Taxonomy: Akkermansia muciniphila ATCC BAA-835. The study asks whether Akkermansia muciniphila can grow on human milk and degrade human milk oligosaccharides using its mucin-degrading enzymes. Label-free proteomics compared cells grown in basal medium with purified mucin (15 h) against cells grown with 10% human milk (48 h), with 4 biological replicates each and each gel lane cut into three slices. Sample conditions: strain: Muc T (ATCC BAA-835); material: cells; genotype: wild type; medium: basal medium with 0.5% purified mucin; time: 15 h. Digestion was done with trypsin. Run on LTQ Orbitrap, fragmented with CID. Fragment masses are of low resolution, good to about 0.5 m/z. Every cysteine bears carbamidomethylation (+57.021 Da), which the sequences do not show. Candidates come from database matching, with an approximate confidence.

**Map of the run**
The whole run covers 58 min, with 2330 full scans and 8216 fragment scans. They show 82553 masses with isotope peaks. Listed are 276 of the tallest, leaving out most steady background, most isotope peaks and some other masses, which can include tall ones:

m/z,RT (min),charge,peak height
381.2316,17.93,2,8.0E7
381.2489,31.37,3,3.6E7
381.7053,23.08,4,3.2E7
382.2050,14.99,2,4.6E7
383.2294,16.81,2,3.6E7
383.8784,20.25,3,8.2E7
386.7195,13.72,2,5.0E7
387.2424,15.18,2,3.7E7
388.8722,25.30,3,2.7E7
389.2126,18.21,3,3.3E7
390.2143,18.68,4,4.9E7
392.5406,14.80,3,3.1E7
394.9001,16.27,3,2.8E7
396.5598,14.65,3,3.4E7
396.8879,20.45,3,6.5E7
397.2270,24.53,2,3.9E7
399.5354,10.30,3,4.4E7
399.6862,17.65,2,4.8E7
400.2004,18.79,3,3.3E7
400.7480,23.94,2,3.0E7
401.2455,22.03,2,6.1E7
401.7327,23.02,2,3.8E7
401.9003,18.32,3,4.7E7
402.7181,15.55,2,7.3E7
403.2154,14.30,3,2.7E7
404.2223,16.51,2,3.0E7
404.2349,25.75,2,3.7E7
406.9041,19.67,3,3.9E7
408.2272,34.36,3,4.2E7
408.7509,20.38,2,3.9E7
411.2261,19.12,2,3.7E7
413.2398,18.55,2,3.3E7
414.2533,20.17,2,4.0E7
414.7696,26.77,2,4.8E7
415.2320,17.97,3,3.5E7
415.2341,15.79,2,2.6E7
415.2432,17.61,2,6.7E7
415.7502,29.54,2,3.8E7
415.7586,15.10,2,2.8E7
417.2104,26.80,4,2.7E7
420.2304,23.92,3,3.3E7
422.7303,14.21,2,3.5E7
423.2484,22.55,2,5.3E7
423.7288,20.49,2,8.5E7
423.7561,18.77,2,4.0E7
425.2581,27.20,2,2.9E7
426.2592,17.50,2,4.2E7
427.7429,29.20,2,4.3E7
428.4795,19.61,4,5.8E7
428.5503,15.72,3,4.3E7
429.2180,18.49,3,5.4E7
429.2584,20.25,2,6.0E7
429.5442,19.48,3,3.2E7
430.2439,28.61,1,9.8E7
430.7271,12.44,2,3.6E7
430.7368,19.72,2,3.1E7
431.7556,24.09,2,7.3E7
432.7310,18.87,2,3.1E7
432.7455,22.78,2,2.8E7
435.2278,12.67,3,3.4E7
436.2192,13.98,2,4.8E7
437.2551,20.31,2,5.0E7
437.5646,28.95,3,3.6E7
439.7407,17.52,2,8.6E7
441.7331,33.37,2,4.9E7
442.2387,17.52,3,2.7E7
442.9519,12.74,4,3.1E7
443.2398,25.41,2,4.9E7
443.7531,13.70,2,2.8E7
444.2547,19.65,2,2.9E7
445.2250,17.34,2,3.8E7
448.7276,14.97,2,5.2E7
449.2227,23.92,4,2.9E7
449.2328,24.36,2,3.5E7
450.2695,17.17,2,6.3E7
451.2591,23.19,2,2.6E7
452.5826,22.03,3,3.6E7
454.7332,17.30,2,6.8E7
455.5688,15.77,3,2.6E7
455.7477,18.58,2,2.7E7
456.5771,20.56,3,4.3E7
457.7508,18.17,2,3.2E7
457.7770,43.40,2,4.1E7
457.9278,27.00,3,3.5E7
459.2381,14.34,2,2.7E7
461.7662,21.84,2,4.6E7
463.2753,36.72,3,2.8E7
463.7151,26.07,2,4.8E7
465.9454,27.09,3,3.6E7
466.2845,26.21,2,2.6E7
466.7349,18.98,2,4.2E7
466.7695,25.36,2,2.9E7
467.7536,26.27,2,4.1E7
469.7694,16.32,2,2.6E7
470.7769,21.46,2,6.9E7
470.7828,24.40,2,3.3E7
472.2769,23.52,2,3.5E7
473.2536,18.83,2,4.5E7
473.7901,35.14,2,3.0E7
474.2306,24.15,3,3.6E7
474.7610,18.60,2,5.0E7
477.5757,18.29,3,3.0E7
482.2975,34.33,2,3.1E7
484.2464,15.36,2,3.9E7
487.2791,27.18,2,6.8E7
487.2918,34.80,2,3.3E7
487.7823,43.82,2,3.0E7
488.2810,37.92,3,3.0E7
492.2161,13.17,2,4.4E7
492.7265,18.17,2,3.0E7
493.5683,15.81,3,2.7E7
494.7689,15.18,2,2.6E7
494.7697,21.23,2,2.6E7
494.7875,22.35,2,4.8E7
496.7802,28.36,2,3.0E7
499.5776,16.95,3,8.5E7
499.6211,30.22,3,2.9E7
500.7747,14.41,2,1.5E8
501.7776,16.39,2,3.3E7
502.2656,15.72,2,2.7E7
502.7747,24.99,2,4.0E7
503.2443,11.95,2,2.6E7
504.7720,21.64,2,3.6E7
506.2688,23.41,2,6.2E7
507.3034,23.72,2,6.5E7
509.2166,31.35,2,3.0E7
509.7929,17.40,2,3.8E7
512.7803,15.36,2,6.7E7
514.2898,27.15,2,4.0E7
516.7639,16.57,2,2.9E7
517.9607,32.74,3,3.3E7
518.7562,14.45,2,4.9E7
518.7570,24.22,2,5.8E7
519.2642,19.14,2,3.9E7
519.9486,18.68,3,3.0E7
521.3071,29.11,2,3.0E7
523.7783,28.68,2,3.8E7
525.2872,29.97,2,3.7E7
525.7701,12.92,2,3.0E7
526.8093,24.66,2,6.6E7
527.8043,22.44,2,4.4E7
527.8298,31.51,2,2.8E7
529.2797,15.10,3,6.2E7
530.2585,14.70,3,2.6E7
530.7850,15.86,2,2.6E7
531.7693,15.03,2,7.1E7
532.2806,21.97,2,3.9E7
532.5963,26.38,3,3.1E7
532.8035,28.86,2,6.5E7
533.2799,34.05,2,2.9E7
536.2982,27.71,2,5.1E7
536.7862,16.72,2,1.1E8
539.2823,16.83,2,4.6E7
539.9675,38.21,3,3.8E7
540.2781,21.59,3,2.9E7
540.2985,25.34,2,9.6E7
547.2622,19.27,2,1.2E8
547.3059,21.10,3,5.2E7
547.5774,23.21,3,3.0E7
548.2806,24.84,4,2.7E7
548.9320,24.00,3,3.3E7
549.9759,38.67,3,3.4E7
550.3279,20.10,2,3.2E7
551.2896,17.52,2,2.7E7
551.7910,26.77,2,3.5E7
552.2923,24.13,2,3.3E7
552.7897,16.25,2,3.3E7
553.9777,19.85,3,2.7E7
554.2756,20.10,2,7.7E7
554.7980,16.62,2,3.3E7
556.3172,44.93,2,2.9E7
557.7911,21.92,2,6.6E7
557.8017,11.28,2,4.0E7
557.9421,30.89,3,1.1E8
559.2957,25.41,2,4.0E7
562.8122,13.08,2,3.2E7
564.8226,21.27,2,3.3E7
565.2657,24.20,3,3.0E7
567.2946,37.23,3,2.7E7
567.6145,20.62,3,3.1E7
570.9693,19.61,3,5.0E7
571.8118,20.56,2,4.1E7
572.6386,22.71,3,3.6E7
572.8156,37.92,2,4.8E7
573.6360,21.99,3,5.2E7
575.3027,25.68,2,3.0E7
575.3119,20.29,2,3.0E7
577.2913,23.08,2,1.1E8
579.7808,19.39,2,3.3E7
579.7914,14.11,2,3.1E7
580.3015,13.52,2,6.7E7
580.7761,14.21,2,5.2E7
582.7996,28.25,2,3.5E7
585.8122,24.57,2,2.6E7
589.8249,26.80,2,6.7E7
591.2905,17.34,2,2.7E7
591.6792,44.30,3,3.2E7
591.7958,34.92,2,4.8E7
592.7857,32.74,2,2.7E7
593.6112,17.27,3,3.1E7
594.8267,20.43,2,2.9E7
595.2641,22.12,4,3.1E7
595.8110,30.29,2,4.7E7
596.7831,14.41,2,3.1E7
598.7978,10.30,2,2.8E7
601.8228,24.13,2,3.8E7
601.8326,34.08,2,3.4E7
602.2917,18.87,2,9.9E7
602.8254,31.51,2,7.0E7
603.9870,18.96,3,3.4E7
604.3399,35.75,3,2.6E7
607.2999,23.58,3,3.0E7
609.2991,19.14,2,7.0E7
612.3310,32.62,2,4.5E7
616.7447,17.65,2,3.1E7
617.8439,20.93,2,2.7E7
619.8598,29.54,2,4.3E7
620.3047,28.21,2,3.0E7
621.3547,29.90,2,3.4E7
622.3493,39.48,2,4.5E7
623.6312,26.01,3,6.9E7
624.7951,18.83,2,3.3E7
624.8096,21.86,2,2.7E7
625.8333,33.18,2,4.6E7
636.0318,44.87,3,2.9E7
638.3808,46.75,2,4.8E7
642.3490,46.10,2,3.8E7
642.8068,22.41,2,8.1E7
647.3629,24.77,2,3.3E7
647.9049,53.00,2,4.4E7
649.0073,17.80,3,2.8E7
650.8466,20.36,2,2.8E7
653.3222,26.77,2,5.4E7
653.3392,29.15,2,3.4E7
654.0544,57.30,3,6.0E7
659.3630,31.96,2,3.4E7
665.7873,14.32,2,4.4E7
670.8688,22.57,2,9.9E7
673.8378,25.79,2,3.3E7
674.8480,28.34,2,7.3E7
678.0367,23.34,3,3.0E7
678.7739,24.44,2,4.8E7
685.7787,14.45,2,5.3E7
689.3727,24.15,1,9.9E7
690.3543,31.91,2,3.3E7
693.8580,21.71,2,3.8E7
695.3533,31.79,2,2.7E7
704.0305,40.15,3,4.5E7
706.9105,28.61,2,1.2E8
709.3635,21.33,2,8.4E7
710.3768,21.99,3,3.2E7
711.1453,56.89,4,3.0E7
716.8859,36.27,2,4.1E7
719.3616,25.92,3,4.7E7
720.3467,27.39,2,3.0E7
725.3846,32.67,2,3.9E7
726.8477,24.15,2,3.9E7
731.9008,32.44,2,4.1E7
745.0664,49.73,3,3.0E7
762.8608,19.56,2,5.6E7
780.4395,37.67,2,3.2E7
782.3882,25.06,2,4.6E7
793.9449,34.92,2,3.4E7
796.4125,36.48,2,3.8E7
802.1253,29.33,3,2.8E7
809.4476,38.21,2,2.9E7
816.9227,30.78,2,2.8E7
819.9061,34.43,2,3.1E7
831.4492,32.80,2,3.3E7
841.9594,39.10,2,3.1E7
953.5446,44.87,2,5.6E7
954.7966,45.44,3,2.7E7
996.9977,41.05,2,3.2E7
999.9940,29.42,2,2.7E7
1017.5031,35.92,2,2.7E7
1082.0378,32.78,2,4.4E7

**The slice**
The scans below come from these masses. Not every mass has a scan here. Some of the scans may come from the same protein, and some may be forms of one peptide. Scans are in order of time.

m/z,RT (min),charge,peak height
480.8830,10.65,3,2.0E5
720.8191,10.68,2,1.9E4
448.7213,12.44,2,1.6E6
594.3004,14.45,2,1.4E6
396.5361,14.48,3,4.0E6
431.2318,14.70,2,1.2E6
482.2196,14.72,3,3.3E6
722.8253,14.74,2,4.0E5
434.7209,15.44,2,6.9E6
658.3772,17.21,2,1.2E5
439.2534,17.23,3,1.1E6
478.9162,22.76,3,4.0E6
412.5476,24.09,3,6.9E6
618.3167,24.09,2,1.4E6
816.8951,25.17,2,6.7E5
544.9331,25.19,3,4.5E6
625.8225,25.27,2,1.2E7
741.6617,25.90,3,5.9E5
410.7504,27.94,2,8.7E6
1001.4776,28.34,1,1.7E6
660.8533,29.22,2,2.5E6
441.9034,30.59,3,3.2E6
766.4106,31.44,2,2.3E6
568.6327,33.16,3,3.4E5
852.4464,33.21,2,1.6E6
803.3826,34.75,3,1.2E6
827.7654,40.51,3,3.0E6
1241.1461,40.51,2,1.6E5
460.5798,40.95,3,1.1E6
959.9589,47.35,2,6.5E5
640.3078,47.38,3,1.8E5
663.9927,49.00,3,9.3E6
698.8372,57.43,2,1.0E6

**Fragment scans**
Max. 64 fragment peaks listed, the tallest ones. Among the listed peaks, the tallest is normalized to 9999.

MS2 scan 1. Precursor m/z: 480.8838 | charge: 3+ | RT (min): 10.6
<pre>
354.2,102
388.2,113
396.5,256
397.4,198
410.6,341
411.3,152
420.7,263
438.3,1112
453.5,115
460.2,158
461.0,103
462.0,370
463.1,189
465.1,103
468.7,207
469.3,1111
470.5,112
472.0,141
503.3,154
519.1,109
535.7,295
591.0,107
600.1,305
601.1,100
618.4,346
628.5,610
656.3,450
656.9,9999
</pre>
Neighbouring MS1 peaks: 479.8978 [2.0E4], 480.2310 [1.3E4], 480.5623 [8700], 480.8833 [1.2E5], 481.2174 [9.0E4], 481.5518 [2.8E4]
What it could be:
* GAGGQDDSHLPDGSK [90%]
Fragment annotation: y8(2+) at 420.7; y13(3+) at 438.3; y9-H2O(2+) or b6-NH3 at 469.3; y10(2+) at 535.7; y11(2+) at 600.1; y12(2+) at 628.5; y13(2+) at 656.9

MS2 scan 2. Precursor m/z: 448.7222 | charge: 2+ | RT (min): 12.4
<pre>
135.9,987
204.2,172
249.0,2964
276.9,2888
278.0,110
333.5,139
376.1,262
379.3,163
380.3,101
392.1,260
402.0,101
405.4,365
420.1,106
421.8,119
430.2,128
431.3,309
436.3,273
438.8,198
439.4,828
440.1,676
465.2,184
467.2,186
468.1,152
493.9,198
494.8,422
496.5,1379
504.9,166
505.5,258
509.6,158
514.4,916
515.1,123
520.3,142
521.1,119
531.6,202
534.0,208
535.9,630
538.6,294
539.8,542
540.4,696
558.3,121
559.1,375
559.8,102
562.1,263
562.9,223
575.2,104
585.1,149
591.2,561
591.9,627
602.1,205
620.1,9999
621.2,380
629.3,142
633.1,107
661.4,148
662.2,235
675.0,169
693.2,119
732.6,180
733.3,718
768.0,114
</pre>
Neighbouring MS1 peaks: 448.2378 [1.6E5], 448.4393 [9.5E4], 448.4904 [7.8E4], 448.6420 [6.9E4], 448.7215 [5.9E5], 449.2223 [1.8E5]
What it could be:
* YLDEATGK [99%]
Fragment annotation: a2 at 249.0; b2 at 276.9; y4 at 376.1; b3 at 392.1; p-H2O(2+) at 439.4; y6-H2O at 602.1; y6 at 620.1; y6 iso1 at 621.2; y7 at 733.3

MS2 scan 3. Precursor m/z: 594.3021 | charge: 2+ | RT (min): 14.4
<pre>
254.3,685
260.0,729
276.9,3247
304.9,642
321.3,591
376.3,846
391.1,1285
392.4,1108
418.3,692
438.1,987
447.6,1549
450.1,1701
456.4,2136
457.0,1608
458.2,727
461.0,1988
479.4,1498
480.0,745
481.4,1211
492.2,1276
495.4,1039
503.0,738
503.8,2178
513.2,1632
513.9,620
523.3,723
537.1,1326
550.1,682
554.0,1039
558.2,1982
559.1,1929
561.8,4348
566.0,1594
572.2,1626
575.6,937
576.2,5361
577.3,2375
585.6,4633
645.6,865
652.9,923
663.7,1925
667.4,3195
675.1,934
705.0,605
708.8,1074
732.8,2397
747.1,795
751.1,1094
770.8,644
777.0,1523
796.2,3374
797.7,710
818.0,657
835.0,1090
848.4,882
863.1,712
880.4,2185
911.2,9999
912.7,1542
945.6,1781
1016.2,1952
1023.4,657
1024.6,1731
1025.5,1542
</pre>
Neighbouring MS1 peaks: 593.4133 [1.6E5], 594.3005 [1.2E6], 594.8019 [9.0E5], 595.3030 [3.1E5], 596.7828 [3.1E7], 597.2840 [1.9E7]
Against scan 2, this peptide measures about 291.16 Da heavier. The peaks in common include scan 2's b2. Shifted by that mass: that scan's y4 to 667.4 (y6 here), y6 to 911.2 (y8 here), y7 to 1024.6 (y9 here).
What it could be:
* YLDEATGKYK [99%]
Fragment annotation: b2-NH3 at 260.0; b2 at 276.9; y3 at 438.1; y8(2+) at 456.4; b4-H2O at 503.0; y6 at 667.4; b6-H2O at 675.1; y7 at 796.2; y8 at 911.2; b9-H2O at 1023.4; y9 at 1024.6

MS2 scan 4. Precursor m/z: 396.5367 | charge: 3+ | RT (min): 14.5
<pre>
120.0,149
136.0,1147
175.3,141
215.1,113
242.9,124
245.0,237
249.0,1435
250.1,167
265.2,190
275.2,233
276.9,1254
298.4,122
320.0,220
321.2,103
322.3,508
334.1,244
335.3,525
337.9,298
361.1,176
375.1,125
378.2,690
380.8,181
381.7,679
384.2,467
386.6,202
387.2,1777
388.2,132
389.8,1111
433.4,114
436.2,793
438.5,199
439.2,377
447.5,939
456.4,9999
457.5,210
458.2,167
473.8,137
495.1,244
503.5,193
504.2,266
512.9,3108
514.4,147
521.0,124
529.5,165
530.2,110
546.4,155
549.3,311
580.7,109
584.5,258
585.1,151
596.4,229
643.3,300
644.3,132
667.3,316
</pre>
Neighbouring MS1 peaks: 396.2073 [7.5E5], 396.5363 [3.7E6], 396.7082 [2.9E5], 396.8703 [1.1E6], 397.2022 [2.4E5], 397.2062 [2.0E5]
Same neutral mass as scan 3, at another charge and at about the same time. The peaks in common include that scan's b2, y6 and y8(2+).
What it could be:
* YLDEATGKYK [99%]
Fragment annotation: imm Y at 136.0; a2 at 249.0; b2 at 276.9; y6(2+) at 334.1; y7-H2O(2+) at 389.8; y8-H2O(2+) or y8-NH3(2+) at 447.5; y8(2+) at 456.4; y4 at 495.1; y9(2+) at 512.9; y5 at 596.4; y6 at 667.3

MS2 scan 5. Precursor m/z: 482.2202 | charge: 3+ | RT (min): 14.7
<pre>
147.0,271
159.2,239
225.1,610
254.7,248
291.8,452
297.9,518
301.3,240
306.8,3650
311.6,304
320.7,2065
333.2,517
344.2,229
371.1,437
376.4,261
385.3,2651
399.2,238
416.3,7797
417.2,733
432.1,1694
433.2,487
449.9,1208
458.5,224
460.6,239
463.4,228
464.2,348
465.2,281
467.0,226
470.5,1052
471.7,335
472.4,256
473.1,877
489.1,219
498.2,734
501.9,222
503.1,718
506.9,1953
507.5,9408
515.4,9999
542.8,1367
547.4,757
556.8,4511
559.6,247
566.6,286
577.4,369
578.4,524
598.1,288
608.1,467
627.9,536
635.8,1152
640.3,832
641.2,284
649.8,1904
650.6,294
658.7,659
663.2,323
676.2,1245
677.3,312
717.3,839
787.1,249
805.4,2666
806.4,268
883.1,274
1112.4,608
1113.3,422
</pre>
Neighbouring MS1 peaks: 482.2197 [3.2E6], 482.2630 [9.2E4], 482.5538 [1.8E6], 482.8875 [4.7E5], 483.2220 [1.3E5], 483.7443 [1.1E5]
What it could be:
* SRGDSHEEDVWK [99%]
Fragment annotation: y1 at 147.0; imm W at 159.2; b3 at 301.3; b6(2+) at 320.7; y2 at 333.2; b7(2+) at 385.3; b4-NH3 at 399.2; b4 at 416.3; b4 iso1 at 417.2; y3 at 432.1; y3 iso1 at 433.2; b8(2+) at 449.9; b5 at 503.1; b9(2+) at 507.5; y8(2+) at 515.4; y4 at 547.4; b10(2+) at 556.8; b6 at 640.3; b6 iso1 at 641.2; b11(2+) at 649.8; y5 at 676.2; y5 iso1 at 677.3; y6 at 805.4; y6 iso1 at 806.4; b10 at 1112.4; b10 iso1 at 1113.3

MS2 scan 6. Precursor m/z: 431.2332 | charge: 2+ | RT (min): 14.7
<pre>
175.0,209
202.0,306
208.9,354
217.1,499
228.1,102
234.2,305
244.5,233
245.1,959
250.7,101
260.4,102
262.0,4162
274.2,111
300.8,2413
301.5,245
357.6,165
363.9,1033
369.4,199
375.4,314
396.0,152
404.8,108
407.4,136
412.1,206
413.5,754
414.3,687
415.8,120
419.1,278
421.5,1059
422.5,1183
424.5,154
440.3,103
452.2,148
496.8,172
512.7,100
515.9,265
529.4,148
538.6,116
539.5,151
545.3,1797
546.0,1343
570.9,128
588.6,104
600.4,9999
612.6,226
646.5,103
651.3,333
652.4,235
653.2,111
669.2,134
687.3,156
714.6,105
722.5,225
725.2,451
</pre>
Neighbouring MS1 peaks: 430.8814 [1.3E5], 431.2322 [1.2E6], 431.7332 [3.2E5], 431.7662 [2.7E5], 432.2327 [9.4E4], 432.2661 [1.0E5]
What it could be:
* FNPQTVR [95%]
Fragment annotation: y1 at 175.0; a2 at 234.2; b2-NH3 at 245.1; b2 at 262.0; y5(2+) at 300.8; y3 at 375.4; p-H2O(2+) at 422.5; y5 at 600.4

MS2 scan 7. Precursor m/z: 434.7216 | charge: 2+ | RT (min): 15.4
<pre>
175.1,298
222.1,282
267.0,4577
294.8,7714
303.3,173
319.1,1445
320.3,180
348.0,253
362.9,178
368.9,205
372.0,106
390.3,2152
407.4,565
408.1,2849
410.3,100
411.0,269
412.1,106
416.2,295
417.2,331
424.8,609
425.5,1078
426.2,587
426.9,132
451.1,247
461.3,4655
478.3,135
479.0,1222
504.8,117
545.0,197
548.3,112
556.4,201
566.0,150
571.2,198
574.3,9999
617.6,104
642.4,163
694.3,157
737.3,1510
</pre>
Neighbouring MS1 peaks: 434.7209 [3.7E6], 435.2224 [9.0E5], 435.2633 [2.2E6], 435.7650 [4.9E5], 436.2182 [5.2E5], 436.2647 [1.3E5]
What it could be:
* MYLASQR [99%]
Fragment annotation: y1 at 175.1; y4-H2O(2+) at 222.1; a2 at 267.0; b2 at 294.8; y3 or b3-H2O at 390.3; b3 at 408.1; p-H2O(2+) at 425.5; y4 at 461.3; b4 at 479.0; y5-H2O at 556.4; y5 at 574.3; y6 at 737.3

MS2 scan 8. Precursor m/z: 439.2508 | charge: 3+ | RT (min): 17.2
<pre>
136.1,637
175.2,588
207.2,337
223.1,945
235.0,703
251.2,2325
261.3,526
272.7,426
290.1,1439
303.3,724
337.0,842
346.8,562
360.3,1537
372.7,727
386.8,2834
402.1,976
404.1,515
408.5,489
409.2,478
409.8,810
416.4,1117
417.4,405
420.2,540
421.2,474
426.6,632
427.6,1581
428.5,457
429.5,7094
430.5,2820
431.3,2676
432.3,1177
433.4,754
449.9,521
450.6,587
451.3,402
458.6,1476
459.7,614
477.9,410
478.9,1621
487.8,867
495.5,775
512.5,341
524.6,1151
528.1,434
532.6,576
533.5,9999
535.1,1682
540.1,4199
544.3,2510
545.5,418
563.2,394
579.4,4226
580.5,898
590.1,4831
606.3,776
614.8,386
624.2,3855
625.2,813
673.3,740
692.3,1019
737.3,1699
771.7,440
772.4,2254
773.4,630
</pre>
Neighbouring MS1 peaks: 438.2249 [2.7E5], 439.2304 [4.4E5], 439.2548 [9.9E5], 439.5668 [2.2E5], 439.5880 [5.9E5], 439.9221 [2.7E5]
What it could be:
* HLGTSQIYLKR [90%]
Fragment annotation: imm Y at 136.1; y1 at 175.2; a2 at 223.1; b2 at 251.2; b3-H2O or y4(2+) at 290.1; y8(3+) at 337.0; y5(2+) at 346.8; b7-H2O(2+) at 360.3; b4 at 409.2; y3 at 416.4; y3 iso1 at 417.4; y9(2+) at 533.5; y4 at 579.4; y4 iso1 at 580.5; y10(2+) at 590.1; b6 at 624.2; b6 iso1 at 625.2; y5 at 692.3; b7 at 737.3

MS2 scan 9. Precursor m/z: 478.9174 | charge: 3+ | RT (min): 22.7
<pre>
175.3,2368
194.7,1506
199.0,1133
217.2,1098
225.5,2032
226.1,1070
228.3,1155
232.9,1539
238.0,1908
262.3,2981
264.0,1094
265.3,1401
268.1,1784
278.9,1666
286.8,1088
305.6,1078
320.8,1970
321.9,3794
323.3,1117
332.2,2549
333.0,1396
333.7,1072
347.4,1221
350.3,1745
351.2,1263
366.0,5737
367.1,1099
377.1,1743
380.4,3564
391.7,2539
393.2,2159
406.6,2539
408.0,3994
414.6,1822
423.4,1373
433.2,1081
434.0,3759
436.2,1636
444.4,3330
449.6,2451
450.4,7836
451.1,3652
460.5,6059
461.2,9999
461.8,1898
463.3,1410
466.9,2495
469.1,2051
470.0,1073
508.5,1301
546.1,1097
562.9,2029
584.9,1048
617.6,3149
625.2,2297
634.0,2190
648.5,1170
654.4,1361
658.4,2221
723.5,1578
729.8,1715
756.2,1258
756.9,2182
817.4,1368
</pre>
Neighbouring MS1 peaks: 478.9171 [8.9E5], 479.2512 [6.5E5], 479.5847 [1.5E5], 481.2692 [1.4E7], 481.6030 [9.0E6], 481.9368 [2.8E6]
What it could be: not identified

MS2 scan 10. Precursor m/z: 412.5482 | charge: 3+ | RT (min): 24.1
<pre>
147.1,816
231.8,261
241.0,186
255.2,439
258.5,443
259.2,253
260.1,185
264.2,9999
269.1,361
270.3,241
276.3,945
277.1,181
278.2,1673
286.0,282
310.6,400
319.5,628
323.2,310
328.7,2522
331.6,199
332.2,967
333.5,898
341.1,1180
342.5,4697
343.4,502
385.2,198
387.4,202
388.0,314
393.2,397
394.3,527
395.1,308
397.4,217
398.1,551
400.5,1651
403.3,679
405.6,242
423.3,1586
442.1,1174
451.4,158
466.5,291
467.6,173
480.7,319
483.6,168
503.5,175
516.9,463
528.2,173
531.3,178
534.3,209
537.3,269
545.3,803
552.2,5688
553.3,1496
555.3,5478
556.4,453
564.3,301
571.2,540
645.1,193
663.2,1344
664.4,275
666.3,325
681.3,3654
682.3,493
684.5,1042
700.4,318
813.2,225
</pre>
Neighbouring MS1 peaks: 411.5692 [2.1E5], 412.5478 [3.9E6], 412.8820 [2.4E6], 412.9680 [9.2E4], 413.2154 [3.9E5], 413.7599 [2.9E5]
What it could be:
* LRDGLEEFEK [99%]
Fragment annotation: y1 at 147.1; b2 at 270.3; y2 at 276.3; b5(2+) at 278.2; y5-H2O(2+) at 332.2; y5(2+) at 341.1; b6(2+) at 342.5; b3 at 385.2; y3 at 423.3; b4 at 442.1; y4-H2O at 534.3; b5-H2O at 537.3; b9(2+) at 545.3; y4 at 552.2; y4 iso1 at 553.3; b5 at 555.3; b5 iso1 at 556.4; y5 at 681.3; y5 iso1 at 682.3; b6 at 684.5

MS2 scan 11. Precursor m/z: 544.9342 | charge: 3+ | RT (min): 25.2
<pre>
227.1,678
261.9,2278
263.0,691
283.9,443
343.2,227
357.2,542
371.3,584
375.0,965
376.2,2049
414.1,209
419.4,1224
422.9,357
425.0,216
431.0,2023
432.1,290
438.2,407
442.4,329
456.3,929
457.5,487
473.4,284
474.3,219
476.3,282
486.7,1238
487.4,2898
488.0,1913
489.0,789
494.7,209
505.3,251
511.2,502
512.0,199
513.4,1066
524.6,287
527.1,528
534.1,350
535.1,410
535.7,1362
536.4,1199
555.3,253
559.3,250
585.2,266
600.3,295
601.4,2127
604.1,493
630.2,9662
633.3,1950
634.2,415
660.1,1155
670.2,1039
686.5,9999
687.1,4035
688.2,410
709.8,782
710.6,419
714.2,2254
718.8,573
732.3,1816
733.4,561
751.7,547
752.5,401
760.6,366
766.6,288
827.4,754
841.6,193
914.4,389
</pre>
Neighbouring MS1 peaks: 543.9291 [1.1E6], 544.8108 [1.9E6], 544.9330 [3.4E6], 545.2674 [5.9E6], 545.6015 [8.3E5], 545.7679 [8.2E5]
What it could be:
* TCIGLDERPDAMVR [99%]
Fragment annotation: b2 at 261.9; b3 at 375.0; y8(2+) at 487.4; b5-H2O at 527.1; y9-H2O(2+) at 535.7; y10(2+) at 601.4; y11(2+) at 630.2; b6 at 660.1; y6-H2O at 670.2; y12(2+) at 686.5

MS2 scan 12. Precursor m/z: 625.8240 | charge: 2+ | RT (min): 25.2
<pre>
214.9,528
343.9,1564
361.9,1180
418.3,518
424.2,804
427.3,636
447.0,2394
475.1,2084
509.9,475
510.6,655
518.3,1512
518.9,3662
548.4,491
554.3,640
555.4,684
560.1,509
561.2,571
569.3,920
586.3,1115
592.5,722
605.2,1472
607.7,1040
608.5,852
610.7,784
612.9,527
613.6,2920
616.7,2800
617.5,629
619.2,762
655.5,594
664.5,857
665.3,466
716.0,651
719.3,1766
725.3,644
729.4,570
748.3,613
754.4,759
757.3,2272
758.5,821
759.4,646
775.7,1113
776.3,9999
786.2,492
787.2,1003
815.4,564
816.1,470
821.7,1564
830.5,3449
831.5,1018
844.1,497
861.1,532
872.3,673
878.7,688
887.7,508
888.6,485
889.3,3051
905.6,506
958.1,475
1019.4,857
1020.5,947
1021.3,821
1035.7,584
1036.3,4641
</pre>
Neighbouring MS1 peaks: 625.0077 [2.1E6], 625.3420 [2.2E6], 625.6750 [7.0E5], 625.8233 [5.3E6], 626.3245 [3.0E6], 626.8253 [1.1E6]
What it could be:
* ITFLGNSAGNEK [99%]
Fragment annotation: b2 at 214.9; b3-H2O at 343.9; b3 at 361.9; y4 at 447.0; b4 at 475.1; y5 at 518.3; y10(2+) at 518.9; y11(2+) at 569.3; y6 at 605.2; p-H2O(2+) at 616.7; y7 at 719.3; y8 at 776.3; b8-H2O at 786.2; b8-NH3 at 787.2; b9 at 861.1; y9-NH3 at 872.3; y9 at 889.3; y10-NH3 at 1019.4; y10 at 1036.3

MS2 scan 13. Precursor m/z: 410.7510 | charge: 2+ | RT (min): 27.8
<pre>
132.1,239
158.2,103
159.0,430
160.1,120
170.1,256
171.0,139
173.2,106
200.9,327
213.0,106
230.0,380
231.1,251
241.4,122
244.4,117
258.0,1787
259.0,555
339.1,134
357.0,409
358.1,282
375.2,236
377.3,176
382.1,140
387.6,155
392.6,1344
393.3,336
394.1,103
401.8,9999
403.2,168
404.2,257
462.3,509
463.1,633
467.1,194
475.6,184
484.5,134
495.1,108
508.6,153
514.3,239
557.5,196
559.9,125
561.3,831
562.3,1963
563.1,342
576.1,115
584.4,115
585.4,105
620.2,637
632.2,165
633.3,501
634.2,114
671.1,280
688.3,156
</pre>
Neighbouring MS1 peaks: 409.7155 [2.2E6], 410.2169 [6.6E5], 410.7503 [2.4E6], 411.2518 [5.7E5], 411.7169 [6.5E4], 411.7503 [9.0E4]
What it could be:
* SIAFAIAK [45%]
Fragment annotation: p-H2O(2+) at 401.8; y6 at 620.2

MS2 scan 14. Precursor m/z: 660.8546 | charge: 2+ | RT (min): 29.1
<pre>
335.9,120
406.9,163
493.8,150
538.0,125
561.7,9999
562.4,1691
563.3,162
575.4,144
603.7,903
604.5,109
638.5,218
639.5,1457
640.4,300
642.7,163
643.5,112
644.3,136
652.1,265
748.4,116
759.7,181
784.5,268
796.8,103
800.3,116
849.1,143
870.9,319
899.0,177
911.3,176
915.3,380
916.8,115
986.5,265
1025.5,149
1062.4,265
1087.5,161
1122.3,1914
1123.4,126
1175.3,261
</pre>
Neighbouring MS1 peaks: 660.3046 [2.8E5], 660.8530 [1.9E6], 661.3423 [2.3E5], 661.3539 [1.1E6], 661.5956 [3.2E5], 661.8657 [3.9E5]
What it could be:
* VVPNYNLMGVSK [99%]
Fragment annotation: y10(2+) at 561.7; y10 at 1122.3; y10 iso1 at 1123.4

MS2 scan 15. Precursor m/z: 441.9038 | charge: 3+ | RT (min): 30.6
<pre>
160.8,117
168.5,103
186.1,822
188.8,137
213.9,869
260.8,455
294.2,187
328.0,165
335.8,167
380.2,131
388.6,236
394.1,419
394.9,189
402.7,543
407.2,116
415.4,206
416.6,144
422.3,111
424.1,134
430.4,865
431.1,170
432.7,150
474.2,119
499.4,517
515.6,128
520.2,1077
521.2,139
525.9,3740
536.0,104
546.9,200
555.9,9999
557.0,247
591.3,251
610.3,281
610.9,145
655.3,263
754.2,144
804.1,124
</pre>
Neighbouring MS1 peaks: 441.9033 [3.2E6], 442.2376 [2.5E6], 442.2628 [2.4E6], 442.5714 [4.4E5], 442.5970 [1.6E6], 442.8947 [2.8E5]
What it could be:
* NVLDKYAPEFK [99%]
Fragment annotation: a2 at 186.1; b2 at 213.9; y4(2+) at 260.8; b7(2+) at 402.7; y8(2+) at 499.4; y4 at 520.2; y4 iso1 at 521.2; y9-H2O(2+) at 546.9; y9(2+) at 555.9; y5 at 591.3

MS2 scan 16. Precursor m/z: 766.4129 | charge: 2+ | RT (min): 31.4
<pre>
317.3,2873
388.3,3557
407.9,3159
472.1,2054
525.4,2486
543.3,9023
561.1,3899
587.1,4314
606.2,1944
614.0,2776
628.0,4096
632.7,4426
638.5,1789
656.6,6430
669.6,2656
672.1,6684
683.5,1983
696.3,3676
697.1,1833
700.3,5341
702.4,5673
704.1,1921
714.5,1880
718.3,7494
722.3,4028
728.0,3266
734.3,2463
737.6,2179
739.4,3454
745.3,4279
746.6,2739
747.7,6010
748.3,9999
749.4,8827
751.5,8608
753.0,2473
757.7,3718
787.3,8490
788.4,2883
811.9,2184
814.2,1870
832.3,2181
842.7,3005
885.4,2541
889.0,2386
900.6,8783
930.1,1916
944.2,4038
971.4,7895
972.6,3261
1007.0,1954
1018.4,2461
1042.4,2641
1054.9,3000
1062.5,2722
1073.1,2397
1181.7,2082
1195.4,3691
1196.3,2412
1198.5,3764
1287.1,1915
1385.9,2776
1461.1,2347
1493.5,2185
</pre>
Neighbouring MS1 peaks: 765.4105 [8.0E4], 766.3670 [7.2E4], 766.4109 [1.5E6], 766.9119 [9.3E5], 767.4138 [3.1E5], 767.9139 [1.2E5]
What it could be:
* GYGPDAALSLQAAAVK [99%]
Fragment annotation: y3 at 317.3; y4 at 388.3; b5-H2O at 472.1; b6 at 561.1; y6 at 587.1; b7-H2O at 614.0; y13(2+) at 628.0; y14(2+) at 656.6; y7 at 700.3; b8 at 745.3; p-H2O(2+) at 757.7; y8 at 787.3; y8 iso1 at 788.4; b9-H2O at 814.2; b9 at 832.3; y9 at 900.6; y10 at 971.4; y10 iso1 at 972.6; y11 at 1042.4

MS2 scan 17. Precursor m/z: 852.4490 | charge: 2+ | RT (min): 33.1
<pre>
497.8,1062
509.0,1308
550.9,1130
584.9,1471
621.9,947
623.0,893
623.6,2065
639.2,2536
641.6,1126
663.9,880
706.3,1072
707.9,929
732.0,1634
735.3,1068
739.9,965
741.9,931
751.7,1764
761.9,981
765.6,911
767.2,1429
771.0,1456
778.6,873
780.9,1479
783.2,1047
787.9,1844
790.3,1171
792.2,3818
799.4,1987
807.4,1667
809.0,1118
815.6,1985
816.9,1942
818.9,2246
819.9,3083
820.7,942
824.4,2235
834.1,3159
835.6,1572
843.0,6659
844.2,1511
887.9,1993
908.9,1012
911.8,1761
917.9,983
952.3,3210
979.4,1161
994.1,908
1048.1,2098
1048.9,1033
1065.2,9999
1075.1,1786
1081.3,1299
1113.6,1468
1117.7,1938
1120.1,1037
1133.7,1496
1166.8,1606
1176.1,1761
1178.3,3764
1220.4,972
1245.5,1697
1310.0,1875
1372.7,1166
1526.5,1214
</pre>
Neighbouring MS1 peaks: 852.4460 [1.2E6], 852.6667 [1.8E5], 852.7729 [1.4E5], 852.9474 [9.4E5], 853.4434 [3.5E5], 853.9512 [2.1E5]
What it could be:
* VAQNLLLCSPTLCSK [90%]
Fragment annotation: b5-NH3 at 509.0; b6 at 639.2; b7-NH3 at 735.3; y13(2+) at 767.2; y7 at 792.2; p-H2O(2+) at 843.0; y8 at 952.3; y9 at 1065.2; y10 at 1178.3

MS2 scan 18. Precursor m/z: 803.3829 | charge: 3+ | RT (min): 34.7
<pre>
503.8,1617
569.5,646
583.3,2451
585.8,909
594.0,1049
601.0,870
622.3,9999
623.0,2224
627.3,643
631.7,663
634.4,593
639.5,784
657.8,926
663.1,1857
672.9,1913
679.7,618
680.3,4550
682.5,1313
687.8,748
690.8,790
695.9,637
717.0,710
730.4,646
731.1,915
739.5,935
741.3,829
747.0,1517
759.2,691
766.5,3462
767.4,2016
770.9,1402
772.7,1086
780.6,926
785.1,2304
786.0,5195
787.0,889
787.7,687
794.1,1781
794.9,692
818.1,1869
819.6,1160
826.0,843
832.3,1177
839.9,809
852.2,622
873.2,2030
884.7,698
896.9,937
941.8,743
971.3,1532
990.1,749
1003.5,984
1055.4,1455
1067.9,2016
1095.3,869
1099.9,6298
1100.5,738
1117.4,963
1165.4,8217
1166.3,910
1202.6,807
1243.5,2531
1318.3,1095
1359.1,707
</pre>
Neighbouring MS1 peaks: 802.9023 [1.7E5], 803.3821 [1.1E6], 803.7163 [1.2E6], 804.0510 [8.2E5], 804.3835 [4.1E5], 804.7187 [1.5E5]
What it could be:
* DYDRIPYNGAPGQEMLQDAVR [90%]
Fragment annotation: b10(2+) at 583.3; y11(2+) at 622.3; b11(2+) at 631.7; y12(2+) at 657.8; b5 at 663.1; y7 at 832.3; y16(2+) at 873.2; b19(2+) at 1067.9; b20(2+) at 1117.4; b10 at 1165.4; b10 iso1 at 1166.3; y11 at 1243.5

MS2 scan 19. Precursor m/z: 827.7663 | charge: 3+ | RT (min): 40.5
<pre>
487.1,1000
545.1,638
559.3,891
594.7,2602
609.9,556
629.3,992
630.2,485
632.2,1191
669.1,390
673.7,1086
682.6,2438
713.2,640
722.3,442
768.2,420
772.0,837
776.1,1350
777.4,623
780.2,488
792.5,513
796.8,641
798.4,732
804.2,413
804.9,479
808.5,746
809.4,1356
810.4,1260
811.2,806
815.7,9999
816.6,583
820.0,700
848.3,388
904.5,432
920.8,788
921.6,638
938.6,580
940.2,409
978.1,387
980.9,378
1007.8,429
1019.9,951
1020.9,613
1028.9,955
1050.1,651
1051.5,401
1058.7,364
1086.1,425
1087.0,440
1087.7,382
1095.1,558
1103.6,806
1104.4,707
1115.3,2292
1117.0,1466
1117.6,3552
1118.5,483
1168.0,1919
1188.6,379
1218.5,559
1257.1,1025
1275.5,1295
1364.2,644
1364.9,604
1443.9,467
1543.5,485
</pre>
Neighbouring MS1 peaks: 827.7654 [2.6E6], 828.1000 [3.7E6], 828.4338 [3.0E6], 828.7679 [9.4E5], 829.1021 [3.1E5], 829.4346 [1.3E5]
What it could be:
* HPLYEPALVSVGTPGDAGNLFAGAK [90%]
Fragment annotation: y12(2+) at 559.3; y13(2+) at 609.9; y14-H2O(2+) at 629.3; b12(2+) at 632.2; y17-H2O(2+) at 772.0; y8 at 777.4; b19(2+) at 938.6; b22(2+) at 1104.4; y23-H2O(2+) at 1115.3; y12 at 1117.6; y12 iso1 at 1118.5; b24(2+) at 1168.0; y13 at 1218.5; y14 at 1275.5; b13 at 1364.9

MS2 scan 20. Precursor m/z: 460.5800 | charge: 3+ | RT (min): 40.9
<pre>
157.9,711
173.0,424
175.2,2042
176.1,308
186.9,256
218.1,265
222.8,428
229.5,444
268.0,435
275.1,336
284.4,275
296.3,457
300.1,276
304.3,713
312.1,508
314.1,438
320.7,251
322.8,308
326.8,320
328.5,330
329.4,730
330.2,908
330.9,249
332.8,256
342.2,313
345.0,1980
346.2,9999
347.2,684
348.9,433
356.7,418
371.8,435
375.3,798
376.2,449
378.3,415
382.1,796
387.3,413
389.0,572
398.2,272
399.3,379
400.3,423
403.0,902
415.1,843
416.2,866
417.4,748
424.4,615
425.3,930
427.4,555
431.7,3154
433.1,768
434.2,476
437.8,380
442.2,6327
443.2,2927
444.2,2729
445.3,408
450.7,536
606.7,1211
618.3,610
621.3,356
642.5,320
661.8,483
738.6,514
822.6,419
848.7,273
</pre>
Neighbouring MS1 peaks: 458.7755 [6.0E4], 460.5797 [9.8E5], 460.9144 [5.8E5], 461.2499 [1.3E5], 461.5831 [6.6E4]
What it could be: unidentified

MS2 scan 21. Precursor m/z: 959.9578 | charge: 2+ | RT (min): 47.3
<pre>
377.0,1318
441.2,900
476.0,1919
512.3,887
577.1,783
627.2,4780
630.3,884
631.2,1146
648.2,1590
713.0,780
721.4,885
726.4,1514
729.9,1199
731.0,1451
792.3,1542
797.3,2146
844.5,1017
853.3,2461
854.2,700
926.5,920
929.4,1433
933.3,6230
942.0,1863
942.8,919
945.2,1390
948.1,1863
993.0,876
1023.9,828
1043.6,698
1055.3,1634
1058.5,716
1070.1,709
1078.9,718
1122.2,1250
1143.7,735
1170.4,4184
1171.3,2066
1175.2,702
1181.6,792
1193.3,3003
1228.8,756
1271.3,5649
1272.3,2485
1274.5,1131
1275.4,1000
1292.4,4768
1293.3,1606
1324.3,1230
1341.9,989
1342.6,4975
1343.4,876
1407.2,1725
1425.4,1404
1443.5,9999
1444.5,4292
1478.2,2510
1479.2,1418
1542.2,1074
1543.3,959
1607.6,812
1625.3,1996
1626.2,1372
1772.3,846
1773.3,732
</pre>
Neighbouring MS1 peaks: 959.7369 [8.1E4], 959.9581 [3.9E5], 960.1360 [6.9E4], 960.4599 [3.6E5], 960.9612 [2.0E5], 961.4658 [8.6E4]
What it could be:
* VNYVTATDEEAVDAFFK [99%]
Fragment annotation: b3 at 377.0; y3 at 441.2; b4 at 476.0; y4 at 512.3; b5 at 577.1; y5 at 627.2; b6-H2O at 630.3; b6-NH3 at 631.2; b6 at 648.2; y6 at 726.4; y7 at 797.3; y15(2+) at 853.3; y8 at 926.5; b9 at 993.0; y9 at 1055.3; b10 at 1122.2; y10 at 1170.4; y10 iso1 at 1171.3; b11-H2O at 1175.2; b11 at 1193.3; y11 at 1271.3; y11 iso1 at 1272.3; b12-H2O at 1274.5; b12 at 1292.4; b12 iso1 at 1293.3; y12-H2O at 1324.3; y12 at 1342.6; y12 iso1 at 1343.4; b13 at 1407.2; y13-H2O at 1425.4; y13 at 1443.5; y13 iso1 at 1444.5; b14 at 1478.2; b14 iso1 at 1479.2; b15-H2O at 1607.6

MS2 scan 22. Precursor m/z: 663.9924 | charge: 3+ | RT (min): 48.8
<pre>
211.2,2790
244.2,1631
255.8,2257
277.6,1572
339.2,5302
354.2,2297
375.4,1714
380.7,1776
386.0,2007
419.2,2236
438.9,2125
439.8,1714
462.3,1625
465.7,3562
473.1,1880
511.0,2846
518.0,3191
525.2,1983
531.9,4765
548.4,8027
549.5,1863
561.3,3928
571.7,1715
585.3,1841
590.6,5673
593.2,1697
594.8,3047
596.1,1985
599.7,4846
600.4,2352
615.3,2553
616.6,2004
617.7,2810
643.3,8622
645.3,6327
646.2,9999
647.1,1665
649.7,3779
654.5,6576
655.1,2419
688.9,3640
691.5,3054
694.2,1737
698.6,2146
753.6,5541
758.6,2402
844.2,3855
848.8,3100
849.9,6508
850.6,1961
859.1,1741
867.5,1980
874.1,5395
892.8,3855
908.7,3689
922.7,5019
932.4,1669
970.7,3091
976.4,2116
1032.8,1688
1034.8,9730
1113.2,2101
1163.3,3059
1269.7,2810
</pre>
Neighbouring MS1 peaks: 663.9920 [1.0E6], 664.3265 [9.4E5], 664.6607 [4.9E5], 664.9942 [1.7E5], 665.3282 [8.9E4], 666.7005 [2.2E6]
What it could be: no reliable match

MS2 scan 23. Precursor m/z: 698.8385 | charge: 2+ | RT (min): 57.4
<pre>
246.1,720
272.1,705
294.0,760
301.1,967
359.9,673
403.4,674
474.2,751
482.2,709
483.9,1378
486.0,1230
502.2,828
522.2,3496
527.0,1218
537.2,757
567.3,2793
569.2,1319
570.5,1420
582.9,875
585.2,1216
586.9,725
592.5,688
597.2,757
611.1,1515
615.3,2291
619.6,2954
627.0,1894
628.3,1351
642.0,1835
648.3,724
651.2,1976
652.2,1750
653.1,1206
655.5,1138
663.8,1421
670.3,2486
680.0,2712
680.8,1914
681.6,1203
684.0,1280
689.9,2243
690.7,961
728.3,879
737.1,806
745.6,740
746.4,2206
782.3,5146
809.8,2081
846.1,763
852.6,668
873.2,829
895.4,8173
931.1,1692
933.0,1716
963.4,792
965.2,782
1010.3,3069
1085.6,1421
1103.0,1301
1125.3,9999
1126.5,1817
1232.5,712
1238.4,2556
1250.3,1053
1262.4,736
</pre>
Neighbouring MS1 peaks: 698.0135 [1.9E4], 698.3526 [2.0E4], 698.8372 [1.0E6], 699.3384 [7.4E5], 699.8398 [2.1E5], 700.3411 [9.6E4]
What it could be:
* TGIDDLMEDLFK [99%]
Fragment annotation: b3 at 272.1; y2 at 294.0; a5 at 474.2; b5-H2O at 483.9; b5 at 502.2; y4 at 522.2; b6-H2O at 597.2; b6 at 615.3; y10(2+) at 619.6; y11(2+) at 648.3; y5 at 651.2; p-H2O(2+) at 689.9; b7-H2O at 728.3; b7 at 746.4; y6 at 782.3; y7 at 895.4; y8 at 1010.3; y9 at 1125.3; y9 iso1 at 1126.5; b11-H2O at 1232.5; y10 at 1238.4

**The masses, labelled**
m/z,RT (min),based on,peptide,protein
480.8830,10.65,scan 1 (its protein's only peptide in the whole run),GAGGQDDSHLPDGSK,OmpA/MotB domain protein (B2ULE6) (rests on one peptide)
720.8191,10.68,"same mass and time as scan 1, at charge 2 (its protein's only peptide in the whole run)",GAGGQDDSHLPDGSK,OmpA/MotB domain protein (B2ULE6) (rests on one peptide)
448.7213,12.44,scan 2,YLDEATGK,Coagulation factor 5/8 type domain protein (B2UQA1)
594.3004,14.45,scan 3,YLDEATGKYK,Coagulation factor 5/8 type domain protein (B2UQA1)
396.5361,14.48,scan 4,YLDEATGKYK,Coagulation factor 5/8 type domain protein (B2UQA1)
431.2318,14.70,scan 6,FNPQTVR,Coagulation factor 5/8 type domain protein (B2UQA1)
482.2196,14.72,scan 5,SRGDSHEEDVWK,Coagulation factor 5/8 type domain protein (B2UQA1)
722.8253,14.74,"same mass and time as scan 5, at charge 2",SRGDSHEEDVWK,Coagulation factor 5/8 type domain protein (B2UQA1)
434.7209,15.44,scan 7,MYLASQR,"Transcriptional regulator, DeoR family (B2UNT6)"
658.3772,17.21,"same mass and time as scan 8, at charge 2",HLGTSQIYLKR,trpB
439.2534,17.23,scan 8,HLGTSQIYLKR,trpB
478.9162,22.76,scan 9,unknown,-
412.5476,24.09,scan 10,LRDGLEEFEK,Coagulation factor 5/8 type domain protein (B2UQA1)
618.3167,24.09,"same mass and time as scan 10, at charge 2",LRDGLEEFEK,Coagulation factor 5/8 type domain protein (B2UQA1)
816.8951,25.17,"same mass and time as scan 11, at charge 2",TCIGLDERPDAMVR,Coagulation factor 5/8 type domain protein (B2UQA1)
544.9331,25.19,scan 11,TCIGLDERPDAMVR,Coagulation factor 5/8 type domain protein (B2UQA1)
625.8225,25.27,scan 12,ITFLGNSAGNEK,Coagulation factor 5/8 type domain protein (B2UQA1)
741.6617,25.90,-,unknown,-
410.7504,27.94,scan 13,SIAFAIAK (only a guess),"Enoyl-[acyl-carrier-protein] reductase [NADH] (B2UM18), if the peptide is right"
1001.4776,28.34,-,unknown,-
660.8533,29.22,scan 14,VVPNYNLMGVSK,Enoyl-[acyl-carrier-protein] reductase [NADH] (B2UM18)
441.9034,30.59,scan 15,NVLDKYAPEFK,Coagulation factor 5/8 type domain protein (B2UQA1)
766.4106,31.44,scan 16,GYGPDAALSLQAAAVK,Coagulation factor 5/8 type domain protein (B2UQA1)
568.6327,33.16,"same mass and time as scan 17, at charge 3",VAQNLLLCSPTLCSK,Class II aldolase/adducin family protein (B2UN36)
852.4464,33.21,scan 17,VAQNLLLCSPTLCSK,Class II aldolase/adducin family protein (B2UN36)
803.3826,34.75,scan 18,DYDRIPYNGAPGQEMLQDAVR,Coagulation factor 5/8 type domain protein (B2UQA1)
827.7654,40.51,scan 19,HPLYEPALVSVGTPGDAGNLFAGAK,Coagulation factor 5/8 type domain protein (B2UQA1)
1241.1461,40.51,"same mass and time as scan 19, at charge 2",HPLYEPALVSVGTPGDAGNLFAGAK,Coagulation factor 5/8 type domain protein (B2UQA1)
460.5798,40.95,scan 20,unknown,-
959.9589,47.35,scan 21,VNYVTATDEEAVDAFFK,trpB
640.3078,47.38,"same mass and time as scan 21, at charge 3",VNYVTATDEEAVDAFFK,trpB
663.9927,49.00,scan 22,unknown,-
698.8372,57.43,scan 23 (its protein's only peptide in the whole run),TGIDDLMEDLFK,Aminotransferase class I and II (B2UL36) (rests on one peptide)

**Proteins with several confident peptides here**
- Scans 2, 3, 4, 5, 6, 10, 11, 12, 15, 16, 18 and 19: 11 peptides of Coagulation factor 5/8 type domain protein (Amuc_0803, B2UQA1). These scans cover residues 28-52, 148-154, 158-169, 178-214, 452-461, 496-509, 513-523, 645-654 and 688-699 of its 712 residues.
- Scans 8 and 21: 2 peptides of Tryptophan synthase beta chain (trpB, B2UM74). These scans cover residues 76-86 and 330-346 of its 407 residues.